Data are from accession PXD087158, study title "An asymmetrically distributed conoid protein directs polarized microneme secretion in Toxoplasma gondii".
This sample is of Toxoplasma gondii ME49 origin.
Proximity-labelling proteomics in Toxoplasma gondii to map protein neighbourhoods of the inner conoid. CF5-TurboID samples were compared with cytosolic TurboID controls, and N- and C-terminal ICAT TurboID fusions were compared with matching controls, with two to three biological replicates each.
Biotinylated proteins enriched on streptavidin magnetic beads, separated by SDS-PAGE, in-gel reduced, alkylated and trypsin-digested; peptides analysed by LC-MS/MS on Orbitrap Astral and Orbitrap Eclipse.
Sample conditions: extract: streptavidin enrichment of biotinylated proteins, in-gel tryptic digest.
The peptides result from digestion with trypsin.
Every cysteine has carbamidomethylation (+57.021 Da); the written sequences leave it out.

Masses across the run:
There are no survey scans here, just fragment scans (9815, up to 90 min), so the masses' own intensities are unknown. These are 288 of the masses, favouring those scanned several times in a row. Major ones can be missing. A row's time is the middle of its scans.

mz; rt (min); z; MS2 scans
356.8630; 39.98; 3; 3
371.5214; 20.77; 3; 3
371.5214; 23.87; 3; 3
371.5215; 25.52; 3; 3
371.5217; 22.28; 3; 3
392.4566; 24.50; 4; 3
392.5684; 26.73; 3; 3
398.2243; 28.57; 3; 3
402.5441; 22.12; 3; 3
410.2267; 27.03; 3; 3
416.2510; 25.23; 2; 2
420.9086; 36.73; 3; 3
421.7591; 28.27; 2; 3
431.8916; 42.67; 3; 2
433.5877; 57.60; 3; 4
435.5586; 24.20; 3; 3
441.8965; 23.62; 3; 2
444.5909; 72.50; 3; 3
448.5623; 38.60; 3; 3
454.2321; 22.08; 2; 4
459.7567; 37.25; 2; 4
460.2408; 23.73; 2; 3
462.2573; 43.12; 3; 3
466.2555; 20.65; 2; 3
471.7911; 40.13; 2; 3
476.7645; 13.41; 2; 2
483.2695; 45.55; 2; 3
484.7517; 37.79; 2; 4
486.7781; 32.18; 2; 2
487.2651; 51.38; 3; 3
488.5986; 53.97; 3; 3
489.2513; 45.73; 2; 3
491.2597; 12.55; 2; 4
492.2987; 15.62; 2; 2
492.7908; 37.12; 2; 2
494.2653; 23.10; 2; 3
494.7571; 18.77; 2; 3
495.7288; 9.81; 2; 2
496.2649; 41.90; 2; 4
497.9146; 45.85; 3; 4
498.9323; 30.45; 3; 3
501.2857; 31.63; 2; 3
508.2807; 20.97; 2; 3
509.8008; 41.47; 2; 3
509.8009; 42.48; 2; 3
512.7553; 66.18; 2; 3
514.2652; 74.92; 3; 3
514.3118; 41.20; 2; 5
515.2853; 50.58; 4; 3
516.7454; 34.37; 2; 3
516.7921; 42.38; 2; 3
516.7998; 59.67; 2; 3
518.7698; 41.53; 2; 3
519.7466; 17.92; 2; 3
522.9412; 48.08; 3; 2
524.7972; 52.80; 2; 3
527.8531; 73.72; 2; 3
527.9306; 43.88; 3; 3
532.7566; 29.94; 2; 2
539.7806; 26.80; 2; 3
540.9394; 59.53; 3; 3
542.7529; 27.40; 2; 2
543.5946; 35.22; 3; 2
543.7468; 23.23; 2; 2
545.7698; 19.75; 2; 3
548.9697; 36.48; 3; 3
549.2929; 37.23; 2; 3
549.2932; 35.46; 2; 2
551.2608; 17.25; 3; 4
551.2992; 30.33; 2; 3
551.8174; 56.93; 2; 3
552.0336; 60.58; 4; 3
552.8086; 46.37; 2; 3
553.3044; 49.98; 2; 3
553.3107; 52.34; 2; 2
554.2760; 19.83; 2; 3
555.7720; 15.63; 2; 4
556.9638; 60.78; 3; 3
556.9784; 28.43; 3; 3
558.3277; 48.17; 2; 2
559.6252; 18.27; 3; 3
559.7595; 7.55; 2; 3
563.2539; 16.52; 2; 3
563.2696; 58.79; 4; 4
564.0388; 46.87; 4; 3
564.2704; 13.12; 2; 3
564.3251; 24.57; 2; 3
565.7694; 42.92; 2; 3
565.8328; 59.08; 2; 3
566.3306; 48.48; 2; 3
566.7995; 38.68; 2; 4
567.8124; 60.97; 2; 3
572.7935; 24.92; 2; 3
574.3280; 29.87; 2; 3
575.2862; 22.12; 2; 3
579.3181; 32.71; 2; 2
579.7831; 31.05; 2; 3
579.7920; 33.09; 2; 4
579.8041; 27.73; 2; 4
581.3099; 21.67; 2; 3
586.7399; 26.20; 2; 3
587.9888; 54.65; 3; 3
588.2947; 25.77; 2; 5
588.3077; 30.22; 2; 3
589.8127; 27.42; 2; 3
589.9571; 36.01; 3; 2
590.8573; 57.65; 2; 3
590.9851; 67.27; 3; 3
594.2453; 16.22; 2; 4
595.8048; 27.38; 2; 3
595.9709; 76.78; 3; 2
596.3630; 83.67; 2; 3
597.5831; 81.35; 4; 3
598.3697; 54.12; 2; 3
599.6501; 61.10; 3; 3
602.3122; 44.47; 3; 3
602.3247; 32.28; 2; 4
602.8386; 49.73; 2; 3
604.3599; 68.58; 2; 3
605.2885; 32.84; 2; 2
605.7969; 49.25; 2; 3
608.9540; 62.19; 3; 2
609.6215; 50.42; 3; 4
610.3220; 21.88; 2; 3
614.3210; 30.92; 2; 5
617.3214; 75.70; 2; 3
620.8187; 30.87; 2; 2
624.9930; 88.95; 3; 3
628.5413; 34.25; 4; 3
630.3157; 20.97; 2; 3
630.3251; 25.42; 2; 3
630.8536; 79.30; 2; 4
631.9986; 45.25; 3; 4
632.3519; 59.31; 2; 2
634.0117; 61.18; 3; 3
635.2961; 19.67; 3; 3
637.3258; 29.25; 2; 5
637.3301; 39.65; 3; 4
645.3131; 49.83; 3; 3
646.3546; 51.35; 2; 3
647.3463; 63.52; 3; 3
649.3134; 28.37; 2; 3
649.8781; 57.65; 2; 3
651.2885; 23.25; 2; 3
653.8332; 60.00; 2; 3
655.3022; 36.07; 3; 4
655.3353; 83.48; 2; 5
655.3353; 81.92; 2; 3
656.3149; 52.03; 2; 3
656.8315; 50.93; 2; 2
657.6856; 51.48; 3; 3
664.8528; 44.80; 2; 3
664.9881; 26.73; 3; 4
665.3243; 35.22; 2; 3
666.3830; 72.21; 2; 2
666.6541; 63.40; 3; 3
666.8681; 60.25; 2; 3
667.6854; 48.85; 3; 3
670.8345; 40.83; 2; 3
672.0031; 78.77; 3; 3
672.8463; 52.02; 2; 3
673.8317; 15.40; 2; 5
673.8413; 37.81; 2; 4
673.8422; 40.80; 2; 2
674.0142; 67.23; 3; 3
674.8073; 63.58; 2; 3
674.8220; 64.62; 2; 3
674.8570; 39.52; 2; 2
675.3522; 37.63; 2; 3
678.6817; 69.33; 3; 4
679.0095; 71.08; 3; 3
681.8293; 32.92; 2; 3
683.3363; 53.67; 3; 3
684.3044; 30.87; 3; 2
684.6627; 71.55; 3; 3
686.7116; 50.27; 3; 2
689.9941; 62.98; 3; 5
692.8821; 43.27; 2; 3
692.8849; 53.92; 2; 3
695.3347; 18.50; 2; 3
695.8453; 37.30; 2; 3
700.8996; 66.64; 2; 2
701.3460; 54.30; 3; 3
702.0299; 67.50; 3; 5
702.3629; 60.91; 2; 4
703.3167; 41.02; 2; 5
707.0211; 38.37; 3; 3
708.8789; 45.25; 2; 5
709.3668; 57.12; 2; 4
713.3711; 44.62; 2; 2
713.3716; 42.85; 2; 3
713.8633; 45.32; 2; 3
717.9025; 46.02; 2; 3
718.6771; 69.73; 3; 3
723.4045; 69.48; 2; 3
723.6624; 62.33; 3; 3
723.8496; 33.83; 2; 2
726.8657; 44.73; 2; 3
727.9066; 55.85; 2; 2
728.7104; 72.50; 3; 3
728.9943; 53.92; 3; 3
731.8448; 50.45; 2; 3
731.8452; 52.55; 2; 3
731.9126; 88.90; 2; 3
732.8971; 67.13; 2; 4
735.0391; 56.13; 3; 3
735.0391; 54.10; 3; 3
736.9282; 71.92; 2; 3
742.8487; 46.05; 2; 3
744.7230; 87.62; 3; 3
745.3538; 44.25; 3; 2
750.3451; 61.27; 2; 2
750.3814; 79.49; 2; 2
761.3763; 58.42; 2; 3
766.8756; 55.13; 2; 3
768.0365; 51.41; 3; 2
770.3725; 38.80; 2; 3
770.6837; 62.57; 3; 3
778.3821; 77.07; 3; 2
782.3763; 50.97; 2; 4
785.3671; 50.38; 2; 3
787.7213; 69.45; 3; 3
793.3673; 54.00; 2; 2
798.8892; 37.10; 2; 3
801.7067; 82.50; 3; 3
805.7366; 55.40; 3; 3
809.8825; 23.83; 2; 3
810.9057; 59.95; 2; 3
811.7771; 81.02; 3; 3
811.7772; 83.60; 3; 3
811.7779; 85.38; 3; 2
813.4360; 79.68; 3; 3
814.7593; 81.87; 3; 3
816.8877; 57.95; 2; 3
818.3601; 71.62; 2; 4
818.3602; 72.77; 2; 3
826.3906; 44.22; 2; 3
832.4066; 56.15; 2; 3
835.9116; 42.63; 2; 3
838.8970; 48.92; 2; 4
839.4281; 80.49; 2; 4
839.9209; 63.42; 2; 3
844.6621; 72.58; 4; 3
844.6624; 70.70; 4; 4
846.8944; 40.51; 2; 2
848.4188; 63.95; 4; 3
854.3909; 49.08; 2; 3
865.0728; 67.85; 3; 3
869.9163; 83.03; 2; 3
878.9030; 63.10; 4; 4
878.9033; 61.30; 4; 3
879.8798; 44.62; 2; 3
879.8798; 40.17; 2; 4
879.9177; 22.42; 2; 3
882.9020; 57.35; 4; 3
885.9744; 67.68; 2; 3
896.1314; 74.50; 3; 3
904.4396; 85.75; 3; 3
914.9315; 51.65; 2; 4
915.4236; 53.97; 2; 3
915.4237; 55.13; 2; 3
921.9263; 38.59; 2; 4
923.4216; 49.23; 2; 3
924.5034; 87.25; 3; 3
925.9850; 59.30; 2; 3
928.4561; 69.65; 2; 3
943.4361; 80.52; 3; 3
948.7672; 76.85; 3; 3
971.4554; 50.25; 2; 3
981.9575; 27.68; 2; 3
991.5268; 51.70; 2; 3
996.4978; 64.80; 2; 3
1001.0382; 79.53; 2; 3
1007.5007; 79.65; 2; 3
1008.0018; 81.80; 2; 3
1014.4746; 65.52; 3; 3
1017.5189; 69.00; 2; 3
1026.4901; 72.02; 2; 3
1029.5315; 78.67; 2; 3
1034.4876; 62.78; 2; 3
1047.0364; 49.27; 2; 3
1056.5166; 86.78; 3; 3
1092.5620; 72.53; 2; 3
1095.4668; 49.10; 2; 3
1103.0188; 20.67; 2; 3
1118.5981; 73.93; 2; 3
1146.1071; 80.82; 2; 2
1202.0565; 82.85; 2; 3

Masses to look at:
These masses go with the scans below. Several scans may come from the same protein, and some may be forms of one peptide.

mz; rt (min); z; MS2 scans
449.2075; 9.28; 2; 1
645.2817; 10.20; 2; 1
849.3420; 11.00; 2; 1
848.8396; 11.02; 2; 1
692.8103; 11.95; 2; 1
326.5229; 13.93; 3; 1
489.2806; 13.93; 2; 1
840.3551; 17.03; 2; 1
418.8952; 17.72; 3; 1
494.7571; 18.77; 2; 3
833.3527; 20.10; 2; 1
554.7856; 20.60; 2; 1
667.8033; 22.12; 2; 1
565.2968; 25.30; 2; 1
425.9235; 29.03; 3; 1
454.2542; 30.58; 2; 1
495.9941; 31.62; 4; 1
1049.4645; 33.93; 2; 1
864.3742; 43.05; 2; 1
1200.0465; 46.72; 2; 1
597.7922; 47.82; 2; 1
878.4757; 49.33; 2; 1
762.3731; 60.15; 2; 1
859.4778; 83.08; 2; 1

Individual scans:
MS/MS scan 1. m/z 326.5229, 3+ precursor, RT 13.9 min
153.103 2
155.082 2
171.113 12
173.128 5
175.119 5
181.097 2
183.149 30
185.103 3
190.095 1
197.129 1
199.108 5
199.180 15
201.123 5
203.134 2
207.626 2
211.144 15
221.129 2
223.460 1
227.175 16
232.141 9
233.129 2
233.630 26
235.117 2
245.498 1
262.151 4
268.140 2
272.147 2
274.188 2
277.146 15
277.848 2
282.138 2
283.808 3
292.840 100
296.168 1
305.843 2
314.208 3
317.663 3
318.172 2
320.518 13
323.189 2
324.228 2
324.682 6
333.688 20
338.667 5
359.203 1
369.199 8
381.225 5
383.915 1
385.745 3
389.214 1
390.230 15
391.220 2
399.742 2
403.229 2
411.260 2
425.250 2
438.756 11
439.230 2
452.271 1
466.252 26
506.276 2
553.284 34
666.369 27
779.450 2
Assignment: TPILSPHGR, almost certain, 99%
Interpreted peaks: {"292.840": "y8^3", "553.284": "y5", "183.149": "int PI-CO", "666.369": "y6", "466.252": "y4", "233.630": "y4^2", "333.688": "y6^2", "227.175": "int IL", "199.180": "int IL-CO", "211.144": "int PI", "390.230": "y7^2", "277.146": "y5^2", "320.518": "prec-H2O^3", "171.113": "a2", "438.756": "y8^2", "232.141": "y2", "369.199": "y3", "324.682": "y6-H2O^2", "381.225": "y7-H2O^2", "199.108": "b2", "173.128": "int LS-CO", "175.119": "y1", "201.123": "int LS", "185.103": "y3^2", "314.208": "int ILS", "411.260": "int PILS", "235.117": "int PH", "779.450": "y7", "268.140": "y5-H2O^2", "181.097": "b2-H2O", "324.228": "int PIL"}

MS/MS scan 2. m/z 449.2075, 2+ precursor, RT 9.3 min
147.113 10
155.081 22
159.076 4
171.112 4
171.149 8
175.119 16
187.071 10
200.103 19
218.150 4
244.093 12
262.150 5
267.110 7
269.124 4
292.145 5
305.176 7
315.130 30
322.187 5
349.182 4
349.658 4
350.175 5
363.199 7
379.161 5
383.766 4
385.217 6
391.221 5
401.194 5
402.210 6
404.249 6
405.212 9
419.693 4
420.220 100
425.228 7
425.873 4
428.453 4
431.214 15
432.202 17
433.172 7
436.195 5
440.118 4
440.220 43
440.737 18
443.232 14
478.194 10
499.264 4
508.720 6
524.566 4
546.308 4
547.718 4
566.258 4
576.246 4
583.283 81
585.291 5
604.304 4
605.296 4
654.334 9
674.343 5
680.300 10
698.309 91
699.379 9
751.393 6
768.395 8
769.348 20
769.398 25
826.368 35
Assignment: AGADYGTSR, almost certain, 99%
Interpreted peaks: {"420.220": "y4", "698.309": "y6", "583.283": "y5", "826.368": "y8", "315.130": "b4", "769.348": "y7", "200.103": "b3", "175.119": "y1", "244.093": "int GAD", "680.300": "y6-H2O", "478.194": "b5", "187.071": "int AD", "363.199": "y3", "402.210": "y4-H2O", "292.145": "y5^2", "262.150": "y2", "566.258": "y5-NH3", "349.658": "y6^2", "159.076": "int GT"}

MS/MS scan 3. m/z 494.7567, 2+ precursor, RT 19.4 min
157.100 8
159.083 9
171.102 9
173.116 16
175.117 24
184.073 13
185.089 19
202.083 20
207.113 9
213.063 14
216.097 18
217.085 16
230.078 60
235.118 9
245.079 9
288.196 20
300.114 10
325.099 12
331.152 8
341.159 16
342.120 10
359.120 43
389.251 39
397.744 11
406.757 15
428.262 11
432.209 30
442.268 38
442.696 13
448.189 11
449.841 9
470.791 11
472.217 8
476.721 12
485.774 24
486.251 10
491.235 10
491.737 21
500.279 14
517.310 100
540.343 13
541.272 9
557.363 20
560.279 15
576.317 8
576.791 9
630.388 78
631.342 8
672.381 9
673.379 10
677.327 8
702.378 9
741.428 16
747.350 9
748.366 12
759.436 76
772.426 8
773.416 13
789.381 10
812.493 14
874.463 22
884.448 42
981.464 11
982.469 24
Assignment: NDEIQTIR, almost certain, 99%
Interpreted peaks: {"517.310": "y4", "630.388": "y5", "759.436": "y6", "230.078": "b2", "359.120": "b3", "389.251": "y3", "175.117": "y1", "874.463": "y7", "202.083": "a2", "741.428": "y6-H2O", "500.279": "y4-NH3", "245.079": "int DE"}

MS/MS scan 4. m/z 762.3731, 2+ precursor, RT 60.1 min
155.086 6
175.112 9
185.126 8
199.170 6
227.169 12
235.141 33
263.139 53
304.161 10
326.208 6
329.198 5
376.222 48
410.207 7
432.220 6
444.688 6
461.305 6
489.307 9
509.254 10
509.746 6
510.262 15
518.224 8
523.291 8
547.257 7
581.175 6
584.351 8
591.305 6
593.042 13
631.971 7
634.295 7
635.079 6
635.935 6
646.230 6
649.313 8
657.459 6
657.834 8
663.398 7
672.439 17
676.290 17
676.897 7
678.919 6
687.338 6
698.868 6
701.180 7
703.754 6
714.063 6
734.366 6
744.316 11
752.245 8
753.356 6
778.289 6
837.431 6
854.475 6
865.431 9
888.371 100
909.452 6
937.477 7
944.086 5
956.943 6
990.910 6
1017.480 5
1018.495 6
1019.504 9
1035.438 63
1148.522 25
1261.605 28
Assignment: YVLLFPDEQDER, almost certain, 99%
Interpreted peaks: {"888.371": "y7", "1035.438": "y8", "263.139": "b2", "376.222": "b3", "235.141": "a2", "1261.605": "y10", "1148.522": "y9", "676.290": "y5", "304.161": "y2", "489.307": "b4", "518.224": "y8^2", "444.688": "y7^2"}

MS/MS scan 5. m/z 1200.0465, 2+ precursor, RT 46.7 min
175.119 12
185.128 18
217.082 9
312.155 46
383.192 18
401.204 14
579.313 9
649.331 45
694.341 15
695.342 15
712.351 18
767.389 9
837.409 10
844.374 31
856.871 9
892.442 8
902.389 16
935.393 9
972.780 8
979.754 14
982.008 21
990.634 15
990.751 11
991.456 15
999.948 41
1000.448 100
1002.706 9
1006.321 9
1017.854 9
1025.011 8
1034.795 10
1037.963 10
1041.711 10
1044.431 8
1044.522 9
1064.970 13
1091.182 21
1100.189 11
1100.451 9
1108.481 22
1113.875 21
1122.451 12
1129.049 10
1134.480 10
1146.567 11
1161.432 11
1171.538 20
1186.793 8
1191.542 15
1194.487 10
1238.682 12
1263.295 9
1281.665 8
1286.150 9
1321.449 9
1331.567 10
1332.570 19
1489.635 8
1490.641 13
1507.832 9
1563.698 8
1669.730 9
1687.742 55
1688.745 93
Assignment: IASEPVDPTGTCGYNSTPETFR, highly likely, 90%
Interpreted peaks: {"1688.745": "y15 isotope", "1687.742": "y15", "312.155": "int PVD", "649.331": "y5", "999.948": "y18^2", "844.374": "y15^2", "1171.538": "y10", "712.351": "b7", "383.192": "b4-H2O", "185.128": "b2", "1191.542": "prec-NH3^2", "694.341": "b7-H2O", "401.204": "b4", "1490.641": "y13 isotope", "175.119": "y1", "1331.567": "y11", "837.409": "y7", "1669.730": "y15-H2O", "579.313": "b6-H2O", "892.442": "b9-H2O", "1489.635": "y13"}

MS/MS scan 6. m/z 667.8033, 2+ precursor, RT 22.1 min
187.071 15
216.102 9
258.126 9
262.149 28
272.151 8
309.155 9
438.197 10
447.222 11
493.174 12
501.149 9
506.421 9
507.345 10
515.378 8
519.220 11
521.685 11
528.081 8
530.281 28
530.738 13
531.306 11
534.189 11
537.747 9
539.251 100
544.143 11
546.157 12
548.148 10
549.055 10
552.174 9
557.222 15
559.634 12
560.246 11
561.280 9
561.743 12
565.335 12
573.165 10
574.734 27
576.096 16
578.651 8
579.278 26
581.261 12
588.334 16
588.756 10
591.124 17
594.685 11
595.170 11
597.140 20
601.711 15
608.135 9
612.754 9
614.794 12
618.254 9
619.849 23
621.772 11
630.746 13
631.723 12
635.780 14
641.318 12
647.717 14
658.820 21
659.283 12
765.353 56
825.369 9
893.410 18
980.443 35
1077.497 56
Assignment: ADAPSQWSTESR, almost certain, 99%
Interpreted peaks: {"539.251": "y9^2", "765.353": "y6", "1077.497": "y9", "980.443": "y8", "262.149": "y2", "579.278": "y5", "893.410": "y7", "187.071": "b2", "530.738": "y9-NH3^2", "659.283": "prec-NH3^2"}

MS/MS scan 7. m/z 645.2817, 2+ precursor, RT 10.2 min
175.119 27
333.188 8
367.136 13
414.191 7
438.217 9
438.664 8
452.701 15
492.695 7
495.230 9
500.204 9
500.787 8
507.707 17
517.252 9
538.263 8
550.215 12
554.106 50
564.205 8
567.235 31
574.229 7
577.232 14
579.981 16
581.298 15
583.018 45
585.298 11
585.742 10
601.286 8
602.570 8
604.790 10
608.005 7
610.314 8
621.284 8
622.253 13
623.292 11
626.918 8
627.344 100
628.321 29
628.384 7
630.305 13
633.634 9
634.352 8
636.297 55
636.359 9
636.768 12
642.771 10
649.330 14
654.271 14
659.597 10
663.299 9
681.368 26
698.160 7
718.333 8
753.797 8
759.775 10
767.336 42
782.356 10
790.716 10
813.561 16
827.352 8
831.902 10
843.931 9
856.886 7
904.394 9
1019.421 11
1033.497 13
Assignment: GVNDHMSSEASR, almost certain, 99%
Interpreted peaks: {"636.297": "y6", "767.336": "y7", "567.235": "y10^2", "175.119": "y1", "452.701": "y8^2", "654.271": "b6", "367.136": "int NDH", "636.768": "prec-NH3^2", "1019.421": "y9", "904.394": "y8", "333.188": "y3"}

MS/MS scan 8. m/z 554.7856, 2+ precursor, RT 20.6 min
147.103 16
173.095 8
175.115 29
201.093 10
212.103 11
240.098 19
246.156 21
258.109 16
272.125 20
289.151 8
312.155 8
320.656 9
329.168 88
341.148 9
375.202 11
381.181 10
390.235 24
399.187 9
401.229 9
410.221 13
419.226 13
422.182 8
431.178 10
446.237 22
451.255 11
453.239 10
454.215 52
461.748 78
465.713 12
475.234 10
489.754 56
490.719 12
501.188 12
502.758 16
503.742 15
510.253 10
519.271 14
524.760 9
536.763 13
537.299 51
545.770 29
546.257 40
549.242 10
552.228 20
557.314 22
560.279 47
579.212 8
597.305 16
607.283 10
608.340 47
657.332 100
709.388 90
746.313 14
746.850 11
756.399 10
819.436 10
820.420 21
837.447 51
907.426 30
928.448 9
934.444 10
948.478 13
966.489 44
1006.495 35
Assignment: AAEQTAFSGVK, almost certain, 99%
Interpreted peaks: {"709.388": "y7", "837.447": "y8", "537.299": "y5", "608.340": "y6", "966.489": "y9", "390.235": "y4", "820.420": "y8-NH3", "272.125": "b3", "519.271": "y10^2", "948.478": "y9-H2O", "419.226": "y8^2", "410.221": "y8-H2O^2", "475.234": "y9-NH3^2", "819.436": "y8-H2O"}

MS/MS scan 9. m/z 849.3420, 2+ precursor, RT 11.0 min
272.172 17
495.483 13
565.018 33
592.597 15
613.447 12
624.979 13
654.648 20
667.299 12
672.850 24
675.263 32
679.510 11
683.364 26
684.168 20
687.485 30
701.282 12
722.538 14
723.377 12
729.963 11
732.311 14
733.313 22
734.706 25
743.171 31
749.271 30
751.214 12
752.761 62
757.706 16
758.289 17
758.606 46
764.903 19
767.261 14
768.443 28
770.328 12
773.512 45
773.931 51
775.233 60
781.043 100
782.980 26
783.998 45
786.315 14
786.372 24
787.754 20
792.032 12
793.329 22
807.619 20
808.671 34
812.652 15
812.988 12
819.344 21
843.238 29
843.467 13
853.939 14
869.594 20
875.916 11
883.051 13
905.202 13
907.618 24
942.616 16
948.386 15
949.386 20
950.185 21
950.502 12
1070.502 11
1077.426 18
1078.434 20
Assignment: SSTDTQEESGCGDAPR with an M+1 precursor, highly likely, 85%
Interpreted peaks: {"733.313": "y7 isotope", "819.344": "y8", "1078.434": "y10 isotope", "949.386": "y9 isotope", "1077.426": "y10", "272.172": "y2", "948.386": "y9", "732.311": "y7"}

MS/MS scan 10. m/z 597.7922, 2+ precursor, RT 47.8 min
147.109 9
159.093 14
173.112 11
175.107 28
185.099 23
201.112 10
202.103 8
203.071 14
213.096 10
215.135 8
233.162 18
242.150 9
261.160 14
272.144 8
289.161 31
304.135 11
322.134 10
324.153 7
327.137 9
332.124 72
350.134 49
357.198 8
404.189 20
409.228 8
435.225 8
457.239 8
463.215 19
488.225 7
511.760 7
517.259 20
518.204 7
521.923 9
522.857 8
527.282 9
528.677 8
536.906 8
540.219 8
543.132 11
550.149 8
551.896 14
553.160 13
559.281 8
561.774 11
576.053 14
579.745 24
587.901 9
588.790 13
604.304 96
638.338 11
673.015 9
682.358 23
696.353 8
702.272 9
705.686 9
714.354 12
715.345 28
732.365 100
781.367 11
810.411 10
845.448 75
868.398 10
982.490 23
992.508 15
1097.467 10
Assignment: DSFLQSIDNR, almost certain, 99%
Interpreted peaks: {"732.365": "y6", "604.304": "y5", "845.448": "y7", "332.124": "b3-H2O", "350.134": "b3", "289.161": "y2", "715.345": "y6-NH3", "404.189": "y3", "463.215": "b4", "992.508": "y8", "261.160": "int FL", "588.790": "prec-H2O^2", "714.354": "y6-H2O", "322.134": "a3", "242.150": "int LQ", "435.225": "a4"}

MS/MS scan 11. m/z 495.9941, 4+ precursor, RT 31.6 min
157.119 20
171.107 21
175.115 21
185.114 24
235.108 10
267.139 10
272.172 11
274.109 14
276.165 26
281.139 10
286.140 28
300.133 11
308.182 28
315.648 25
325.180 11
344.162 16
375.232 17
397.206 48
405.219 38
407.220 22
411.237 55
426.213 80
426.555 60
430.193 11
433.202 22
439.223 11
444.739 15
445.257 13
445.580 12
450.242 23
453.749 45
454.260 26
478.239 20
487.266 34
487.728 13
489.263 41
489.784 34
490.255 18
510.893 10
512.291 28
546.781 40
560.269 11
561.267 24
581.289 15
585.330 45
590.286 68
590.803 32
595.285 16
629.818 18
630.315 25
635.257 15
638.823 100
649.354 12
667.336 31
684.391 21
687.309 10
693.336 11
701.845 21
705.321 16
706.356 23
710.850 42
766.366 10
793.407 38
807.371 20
Assignment: LGDFQSGPSDALSGHHVTR, almost certain, 99%
Interpreted peaks: {"638.823": "y12^2", "426.213": "y12^3", "397.206": "y7^2", "453.749": "y8^2", "710.850": "y14^2", "489.263": "y9^2", "546.781": "y10^2", "793.407": "y7", "667.336": "y13^2", "286.140": "b3", "512.291": "y4", "276.165": "y2", "630.315": "y12-NH3^2", "561.267": "b5", "433.202": "b4", "701.845": "y14-H2O^2", "629.818": "y12-H2O^2", "375.232": "y3", "705.321": "b7", "581.289": "y11-H2O^2", "444.739": "y8-H2O^2", "649.354": "y5", "325.180": "y5^2", "687.309": "b7-H2O", "766.366": "y15-NH3^2"}

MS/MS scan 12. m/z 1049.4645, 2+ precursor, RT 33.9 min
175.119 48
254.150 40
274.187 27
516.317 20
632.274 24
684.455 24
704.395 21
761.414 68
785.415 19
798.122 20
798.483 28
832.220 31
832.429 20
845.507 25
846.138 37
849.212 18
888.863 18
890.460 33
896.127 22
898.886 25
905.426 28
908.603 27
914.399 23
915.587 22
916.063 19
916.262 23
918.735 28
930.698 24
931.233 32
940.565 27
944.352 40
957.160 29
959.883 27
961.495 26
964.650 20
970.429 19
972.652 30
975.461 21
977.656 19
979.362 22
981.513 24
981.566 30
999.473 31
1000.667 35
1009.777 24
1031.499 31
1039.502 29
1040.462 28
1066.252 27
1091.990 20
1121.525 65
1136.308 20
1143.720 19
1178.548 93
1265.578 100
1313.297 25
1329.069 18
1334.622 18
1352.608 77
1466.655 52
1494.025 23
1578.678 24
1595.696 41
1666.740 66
Assignment: ASLCAENSSGCAEGSTELVR, almost certain, 99%
Interpreted peaks: {"1265.578": "y12", "1178.548": "y11", "1352.608": "y13", "761.414": "y7", "1666.740": "y16", "1121.525": "y10", "1466.655": "y14", "175.119": "y1", "1595.696": "y15", "254.150": "b3-H2O", "890.460": "y8", "1040.462": "prec-H2O^2", "274.187": "y2", "961.495": "y9", "632.274": "b6", "1578.678": "y15-NH3", "704.395": "y6", "516.317": "y4", "970.429": "y18^2"}

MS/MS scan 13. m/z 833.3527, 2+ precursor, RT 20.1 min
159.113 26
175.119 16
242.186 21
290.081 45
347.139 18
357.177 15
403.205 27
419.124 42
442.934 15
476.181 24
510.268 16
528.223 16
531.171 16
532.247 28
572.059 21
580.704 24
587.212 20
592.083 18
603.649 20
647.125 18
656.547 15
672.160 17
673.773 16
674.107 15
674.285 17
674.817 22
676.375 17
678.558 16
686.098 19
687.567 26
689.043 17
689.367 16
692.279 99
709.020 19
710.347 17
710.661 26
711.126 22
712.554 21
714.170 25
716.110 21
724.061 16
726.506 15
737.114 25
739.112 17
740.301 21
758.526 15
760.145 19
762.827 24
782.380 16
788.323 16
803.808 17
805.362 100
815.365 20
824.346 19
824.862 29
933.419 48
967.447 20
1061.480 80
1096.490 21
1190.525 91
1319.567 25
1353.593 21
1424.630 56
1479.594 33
Assignment: SVCEEQQLCEGGNR, almost certain, 99%
Interpreted peaks: {"805.362": "y7", "692.279": "y6", "1190.525": "y10", "1061.480": "y9", "933.419": "y8", "290.081": "int CE", "419.124": "int CEE", "1479.594": "y12", "532.247": "y5", "403.205": "y4", "159.113": "a2", "1319.567": "y11", "476.181": "b4", "740.301": "y12^2", "587.212": "b5-H2O", "824.346": "prec-H2O^2", "347.139": "b3", "175.119": "y1"}
Apparently also in the isolation window: LKAEQEEQAEAYTR/2 at m/z 833.41, with b2 242.186, y4 510.268, y6 710.347, y8 967.447, y9 1096.490, y11 1353.593, y12 1424.630

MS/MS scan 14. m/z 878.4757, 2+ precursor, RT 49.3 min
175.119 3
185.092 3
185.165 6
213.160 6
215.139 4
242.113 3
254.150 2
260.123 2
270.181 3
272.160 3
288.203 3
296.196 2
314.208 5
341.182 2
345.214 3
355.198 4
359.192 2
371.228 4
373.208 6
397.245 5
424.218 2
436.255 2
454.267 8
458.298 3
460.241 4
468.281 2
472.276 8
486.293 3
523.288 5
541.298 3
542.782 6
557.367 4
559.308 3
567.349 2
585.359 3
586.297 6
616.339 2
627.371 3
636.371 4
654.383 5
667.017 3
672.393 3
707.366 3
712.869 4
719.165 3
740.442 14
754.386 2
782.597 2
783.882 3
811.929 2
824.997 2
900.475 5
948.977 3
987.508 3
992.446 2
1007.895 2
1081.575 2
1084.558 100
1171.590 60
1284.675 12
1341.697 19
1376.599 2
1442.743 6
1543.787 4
Assignment: VLTTGLSPSCPNAAVLR, almost certain, 99%
Interpreted peaks: {"1084.558": "y10", "1171.590": "y11", "1341.697": "y13", "740.442": "y7", "1284.675": "y12", "454.267": "b5-H2O", "472.276": "b5", "1442.743": "y14", "542.782": "y10^2", "213.160": "b2", "185.165": "a2", "373.208": "int LTTG", "586.297": "y11^2", "397.245": "b4-H2O", "900.475": "y8", "314.208": "b3", "654.383": "b7-H2O", "712.869": "y14-H2O^2", "1543.787": "y15", "355.198": "int GLSP", "215.139": "int LT", "557.367": "a6", "185.092": "int SP", "242.113": "int TTG-H2O", "272.160": "int TGL", "987.508": "y9", "288.203": "y2", "585.359": "b6", "672.393": "b7", "175.119": "y1", "567.349": "b6-H2O", "260.123": "int TTG", "296.196": "b3-H2O", "359.192": "int TGLS", "254.150": "int TGL-H2O"}

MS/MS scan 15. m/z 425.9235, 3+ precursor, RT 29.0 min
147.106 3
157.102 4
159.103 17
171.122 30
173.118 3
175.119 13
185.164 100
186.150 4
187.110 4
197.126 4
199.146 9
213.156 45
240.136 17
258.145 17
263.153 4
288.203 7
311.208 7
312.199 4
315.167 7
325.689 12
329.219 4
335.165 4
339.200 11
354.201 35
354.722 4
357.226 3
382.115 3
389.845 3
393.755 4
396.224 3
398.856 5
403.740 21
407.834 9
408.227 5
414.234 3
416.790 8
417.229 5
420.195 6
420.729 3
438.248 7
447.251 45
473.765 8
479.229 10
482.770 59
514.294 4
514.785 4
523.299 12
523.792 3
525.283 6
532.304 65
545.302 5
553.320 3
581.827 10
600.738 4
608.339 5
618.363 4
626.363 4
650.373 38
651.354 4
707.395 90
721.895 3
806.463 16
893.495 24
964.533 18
Assignment: LVVASVGPQHIR, almost certain, 99%
Interpreted peaks: {"185.164": "a2", "707.395": "y6", "532.304": "y10^2", "482.770": "y9^2", "447.251": "y8^2", "650.373": "y5", "354.201": "y6^2", "893.495": "y8", "403.740": "y7^2", "964.533": "y9", "240.136": "int VAS-H2O", "258.145": "int VAS", "806.463": "y7", "175.119": "y1", "325.689": "y5^2", "523.299": "y10-H2O^2", "473.765": "y9-H2O^2", "438.248": "y8-H2O^2", "315.167": "int ASVG", "288.203": "y2", "187.110": "int SV", "553.320": "y4", "523.792": "y10-NH3^2"}

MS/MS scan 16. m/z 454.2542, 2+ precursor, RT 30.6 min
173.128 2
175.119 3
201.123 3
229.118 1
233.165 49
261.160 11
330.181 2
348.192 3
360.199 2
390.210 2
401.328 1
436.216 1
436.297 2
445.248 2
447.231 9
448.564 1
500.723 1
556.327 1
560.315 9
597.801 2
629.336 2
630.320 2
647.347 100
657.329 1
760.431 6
Assignment: FISLSNAR, almost certain, 99%
Interpreted peaks: {"647.347": "y6", "233.165": "a2", "261.160": "b2", "560.315": "y5", "447.231": "y4", "760.431": "y7", "175.119": "y1", "201.123": "int IS", "348.192": "b3", "445.248": "prec-H2O^2", "173.128": "int IS-CO", "330.181": "b3-H2O", "629.336": "y6-H2O", "360.199": "y3", "630.320": "y6-NH3"}

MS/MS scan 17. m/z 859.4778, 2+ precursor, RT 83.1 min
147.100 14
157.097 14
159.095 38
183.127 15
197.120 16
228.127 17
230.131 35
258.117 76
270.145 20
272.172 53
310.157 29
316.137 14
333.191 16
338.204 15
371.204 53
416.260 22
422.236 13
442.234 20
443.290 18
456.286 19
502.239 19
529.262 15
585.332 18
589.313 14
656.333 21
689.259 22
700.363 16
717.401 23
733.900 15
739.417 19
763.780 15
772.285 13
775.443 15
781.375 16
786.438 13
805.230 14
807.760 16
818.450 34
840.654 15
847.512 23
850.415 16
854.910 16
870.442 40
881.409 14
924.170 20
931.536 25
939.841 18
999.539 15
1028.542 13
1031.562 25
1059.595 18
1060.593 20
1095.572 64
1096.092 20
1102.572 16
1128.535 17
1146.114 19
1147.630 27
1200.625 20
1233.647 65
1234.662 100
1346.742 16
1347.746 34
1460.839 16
Assignment: WALISSQLTGAFGIPR with an M+1 precursor, highly likely, 90%
Interpreted peaks: {"1233.647": "y12", "371.204": "b3", "272.172": "y2", "159.095": "imm W", "230.131": "a2", "818.450": "y8", "1347.746": "y13 isotope", "931.536": "y9", "717.401": "y7", "1060.593": "y10 isotope", "1059.595": "y10", "1346.742": "y13"}

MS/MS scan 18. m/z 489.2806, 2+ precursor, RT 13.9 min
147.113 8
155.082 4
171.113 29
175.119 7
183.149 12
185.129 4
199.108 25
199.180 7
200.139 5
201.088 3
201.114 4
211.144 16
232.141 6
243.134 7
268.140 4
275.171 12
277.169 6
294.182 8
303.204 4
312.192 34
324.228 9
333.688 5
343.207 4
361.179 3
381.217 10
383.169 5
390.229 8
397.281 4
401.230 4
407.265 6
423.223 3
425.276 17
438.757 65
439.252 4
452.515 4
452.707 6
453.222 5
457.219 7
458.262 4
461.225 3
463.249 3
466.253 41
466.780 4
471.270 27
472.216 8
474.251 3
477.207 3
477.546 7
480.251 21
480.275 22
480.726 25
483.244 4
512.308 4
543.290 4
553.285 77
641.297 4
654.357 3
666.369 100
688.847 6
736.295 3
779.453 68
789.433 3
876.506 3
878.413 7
The same neutral mass as scan 1, at another charge and at about the same time. Shared peaks include that scan's y2, y4, y5, y6, y6^2, y7, y7^2 and y8^2.
Assignment: TPILSPHGR, almost certain, 99%
Interpreted peaks: {"666.369": "y6", "553.285": "y5", "779.453": "y7", "438.757": "y8^2", "466.253": "y4", "312.192": "b3", "171.113": "a2", "199.108": "b2", "480.275": "prec-H2O^2", "425.276": "b4", "211.144": "int PI", "183.149": "int PI-CO", "324.228": "int PIL", "294.182": "b3-H2O", "390.229": "y7^2", "175.119": "y1", "232.141": "y2", "407.265": "b4-H2O", "333.688": "y6^2", "268.140": "y5-H2O^2", "397.281": "a4", "512.308": "b5", "876.506": "y8"}

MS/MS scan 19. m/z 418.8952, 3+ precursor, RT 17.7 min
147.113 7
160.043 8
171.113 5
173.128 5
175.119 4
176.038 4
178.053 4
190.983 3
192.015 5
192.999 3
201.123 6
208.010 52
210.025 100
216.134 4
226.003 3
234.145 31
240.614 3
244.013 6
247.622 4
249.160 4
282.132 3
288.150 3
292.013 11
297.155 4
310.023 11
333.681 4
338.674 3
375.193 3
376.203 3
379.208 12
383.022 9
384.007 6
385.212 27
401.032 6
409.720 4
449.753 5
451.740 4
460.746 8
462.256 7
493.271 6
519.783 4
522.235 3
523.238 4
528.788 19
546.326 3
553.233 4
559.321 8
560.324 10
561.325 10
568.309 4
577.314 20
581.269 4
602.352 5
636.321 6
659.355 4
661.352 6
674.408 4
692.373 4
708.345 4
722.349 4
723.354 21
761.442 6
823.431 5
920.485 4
Assignment: TPASHSLVLDSK, almost certain, 99%
Interpreted peaks: {"234.145": "y2", "385.212": "y11^3", "577.314": "y11^2", "528.788": "y10^2", "561.325": "y5", "462.256": "y4", "147.113": "y1", "493.271": "y9^2", "761.442": "y7", "171.113": "a2", "449.753": "y8^2", "568.309": "y11-H2O^2", "247.622": "b5^2", "519.783": "y10-H2O^2", "216.134": "y2-H2O", "581.269": "b6", "674.408": "y6", "338.674": "b7-H2O^2", "282.132": "b6-H2O^2"}

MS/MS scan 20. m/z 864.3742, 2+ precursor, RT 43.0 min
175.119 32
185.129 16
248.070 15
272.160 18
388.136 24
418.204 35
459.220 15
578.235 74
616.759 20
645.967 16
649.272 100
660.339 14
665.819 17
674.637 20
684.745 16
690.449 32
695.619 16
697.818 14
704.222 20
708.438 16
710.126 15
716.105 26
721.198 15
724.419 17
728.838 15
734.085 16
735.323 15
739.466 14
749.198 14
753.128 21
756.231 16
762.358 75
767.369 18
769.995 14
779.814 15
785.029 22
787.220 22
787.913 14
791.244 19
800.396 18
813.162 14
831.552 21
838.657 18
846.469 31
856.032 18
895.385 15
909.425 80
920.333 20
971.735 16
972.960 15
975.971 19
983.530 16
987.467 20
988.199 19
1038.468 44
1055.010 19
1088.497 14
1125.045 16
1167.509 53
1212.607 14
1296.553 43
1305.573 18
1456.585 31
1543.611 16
Assignment: LASCEEEFLACGGER, almost certain, 99%
Interpreted peaks: {"649.272": "y6", "909.425": "y8", "762.358": "y7", "578.235": "y5", "1167.509": "y10", "1038.468": "y9", "1296.553": "y11", "418.204": "y4", "175.119": "y1", "1456.585": "y12", "388.136": "int EEE", "272.160": "b3", "185.129": "b2", "1543.611": "y13", "248.070": "int SC"}

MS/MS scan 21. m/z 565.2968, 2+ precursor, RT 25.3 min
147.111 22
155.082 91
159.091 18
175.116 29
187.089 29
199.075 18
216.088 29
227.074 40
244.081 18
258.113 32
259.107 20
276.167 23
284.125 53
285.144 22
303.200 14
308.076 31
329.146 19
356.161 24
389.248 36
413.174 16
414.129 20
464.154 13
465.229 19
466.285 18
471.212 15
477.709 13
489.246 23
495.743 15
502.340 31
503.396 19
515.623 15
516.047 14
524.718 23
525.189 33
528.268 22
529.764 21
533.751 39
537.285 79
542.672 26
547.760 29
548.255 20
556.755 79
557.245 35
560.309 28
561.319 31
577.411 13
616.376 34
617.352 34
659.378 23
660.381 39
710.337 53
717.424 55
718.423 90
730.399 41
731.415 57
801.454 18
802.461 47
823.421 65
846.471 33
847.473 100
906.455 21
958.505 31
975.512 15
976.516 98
Assignment: GPEETNIITR, almost certain, 99%
Interpreted peaks: {"155.082": "b2", "717.424": "y6", "284.125": "b3", "389.248": "y3", "616.376": "y5", "846.471": "y7", "502.340": "y4", "175.116": "y1", "276.167": "y2", "528.268": "y9-NH3^2", "413.174": "b4", "975.512": "y8"}

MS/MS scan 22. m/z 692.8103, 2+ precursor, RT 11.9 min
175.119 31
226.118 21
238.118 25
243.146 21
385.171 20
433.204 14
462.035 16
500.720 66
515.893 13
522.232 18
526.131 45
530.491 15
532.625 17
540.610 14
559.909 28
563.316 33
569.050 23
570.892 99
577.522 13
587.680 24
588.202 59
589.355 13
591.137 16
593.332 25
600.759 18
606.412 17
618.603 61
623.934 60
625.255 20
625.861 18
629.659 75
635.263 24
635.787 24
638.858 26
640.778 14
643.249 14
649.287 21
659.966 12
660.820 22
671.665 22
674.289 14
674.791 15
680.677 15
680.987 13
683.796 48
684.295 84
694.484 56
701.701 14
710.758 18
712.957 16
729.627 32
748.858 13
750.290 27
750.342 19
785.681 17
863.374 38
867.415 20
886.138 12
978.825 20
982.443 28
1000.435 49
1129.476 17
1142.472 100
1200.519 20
Assignment: NKCDGQNVMYR, highly likely, 90%
Interpreted peaks: {"1142.472": "y9", "684.295": "prec-NH3^2", "175.119": "y1", "982.443": "y8", "635.787": "y10^2", "243.146": "b2", "226.118": "b2-NH3", "867.415": "y7"}
Apparently also in the isolation window: SPAEHLDSDEER/2 at m/z 692.80, with b4 385.171, y3 433.204, b5 522.232, y5 635.263, y6 750.290, b7 750.342, y7 863.374, y8 1000.435, y9 1129.476, y10 1200.519

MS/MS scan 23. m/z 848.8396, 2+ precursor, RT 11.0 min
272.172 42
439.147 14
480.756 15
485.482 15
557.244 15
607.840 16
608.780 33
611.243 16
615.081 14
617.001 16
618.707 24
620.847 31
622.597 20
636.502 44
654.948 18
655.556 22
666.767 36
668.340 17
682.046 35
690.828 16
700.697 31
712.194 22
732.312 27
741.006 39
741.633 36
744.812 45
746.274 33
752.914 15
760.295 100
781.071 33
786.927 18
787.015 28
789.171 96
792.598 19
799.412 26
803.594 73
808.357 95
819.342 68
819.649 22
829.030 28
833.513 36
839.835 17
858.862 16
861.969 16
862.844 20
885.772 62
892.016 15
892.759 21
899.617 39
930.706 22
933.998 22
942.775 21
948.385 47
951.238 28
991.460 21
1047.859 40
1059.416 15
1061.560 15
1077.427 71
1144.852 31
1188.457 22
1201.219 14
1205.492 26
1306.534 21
Assignment: SSTDTQEESGCGDAPR, highly likely, 90%
Interpreted peaks: {"1077.427": "y10", "819.342": "y8", "948.385": "y9", "272.172": "y2", "732.312": "y7", "1205.492": "y11", "1188.457": "y11-NH3", "1306.534": "y12", "839.835": "prec-H2O^2", "1059.416": "y10-H2O"}

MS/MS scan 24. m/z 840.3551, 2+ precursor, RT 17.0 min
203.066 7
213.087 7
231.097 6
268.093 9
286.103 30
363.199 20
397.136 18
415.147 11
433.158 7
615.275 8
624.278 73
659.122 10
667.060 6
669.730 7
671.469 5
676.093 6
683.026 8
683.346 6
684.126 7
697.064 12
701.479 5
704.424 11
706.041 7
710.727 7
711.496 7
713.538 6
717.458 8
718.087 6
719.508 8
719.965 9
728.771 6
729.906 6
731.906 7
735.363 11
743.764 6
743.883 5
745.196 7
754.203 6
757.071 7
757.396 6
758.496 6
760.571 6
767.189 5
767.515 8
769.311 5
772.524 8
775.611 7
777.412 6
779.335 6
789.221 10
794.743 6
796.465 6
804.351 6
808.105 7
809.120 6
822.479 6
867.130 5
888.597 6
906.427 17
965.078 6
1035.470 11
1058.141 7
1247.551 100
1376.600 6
Assignment: DSTEPDEGNSEGVSTR, highly likely, 90%
Interpreted peaks: {"1247.551": "y12", "624.278": "y12^2", "286.103": "b3-H2O", "363.199": "y3", "906.427": "y9", "415.147": "b4-H2O", "735.363": "y7", "1035.470": "y10", "615.275": "y12-H2O^2", "203.066": "b2", "213.087": "int PD", "433.158": "b4", "231.097": "int TE", "1376.600": "y13"}

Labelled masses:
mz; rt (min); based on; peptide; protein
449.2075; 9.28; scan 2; AGADYGTSR; BFD1
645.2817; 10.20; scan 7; GVNDHMSSEASR; BFD1
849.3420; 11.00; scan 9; SSTDTQEESGCGDAPR with an M+1 precursor; BFD1
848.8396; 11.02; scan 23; SSTDTQEESGCGDAPR; BFD1
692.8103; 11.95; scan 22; NKCDGQNVMYR; BFD1
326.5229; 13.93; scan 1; TPILSPHGR; BFD1
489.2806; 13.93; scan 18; TPILSPHGR; BFD1
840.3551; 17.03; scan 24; DSTEPDEGNSEGVSTR; BFD1
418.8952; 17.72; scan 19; TPASHSLVLDSK; BFD1
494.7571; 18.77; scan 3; NDEIQTIR; BFD1
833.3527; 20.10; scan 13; SVCEEQQLCEGGNR; BFD1
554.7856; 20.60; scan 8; AAEQTAFSGVK; BFD1
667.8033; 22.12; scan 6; ADAPSQWSTESR; BFD1
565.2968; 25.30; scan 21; GPEETNIITR; BFD1
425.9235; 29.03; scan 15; LVVASVGPQHIR; BFD1
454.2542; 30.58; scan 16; FISLSNAR; BFD1
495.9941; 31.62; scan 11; LGDFQSGPSDALSGHHVTR; BFD1
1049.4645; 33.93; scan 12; ASLCAENSSGCAEGSTELVR; BFD1
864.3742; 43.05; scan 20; LASCEEEFLACGGER; BFD1
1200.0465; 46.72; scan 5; IASEPVDPTGTCGYNSTPETFR; BFD1
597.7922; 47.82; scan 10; DSFLQSIDNR; BFD1
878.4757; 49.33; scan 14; VLTTGLSPSCPNAAVLR; BFD1
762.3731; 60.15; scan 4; YVLLFPDEQDER; BFD1
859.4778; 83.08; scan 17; WALISSQLTGAFGIPR with an M+1 precursor; BFD1

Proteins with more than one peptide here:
- Scans 1, 2, 3, 4, 5, 6, 7, 8, 9, 10, 11, 12, 13, 14, 15, 16, 17, 18, 19, 20, 21, 22, 23 and 24: 22 peptides of Bradyzoite-formation deficient protein 1 (BFD1, S8GIB3). These scans cover residues 221-248, 290-301, 388-397, 457-468, 482-489, 529-545, 671-698, 804-812, 848-879, 940-955, 1015-1022, 1146-1156, 1172-1183, 1410-1420, 1607-1626, 1735-1749, 1990-2005, 2284-2295 and 2324-2337 of its 2415 residues.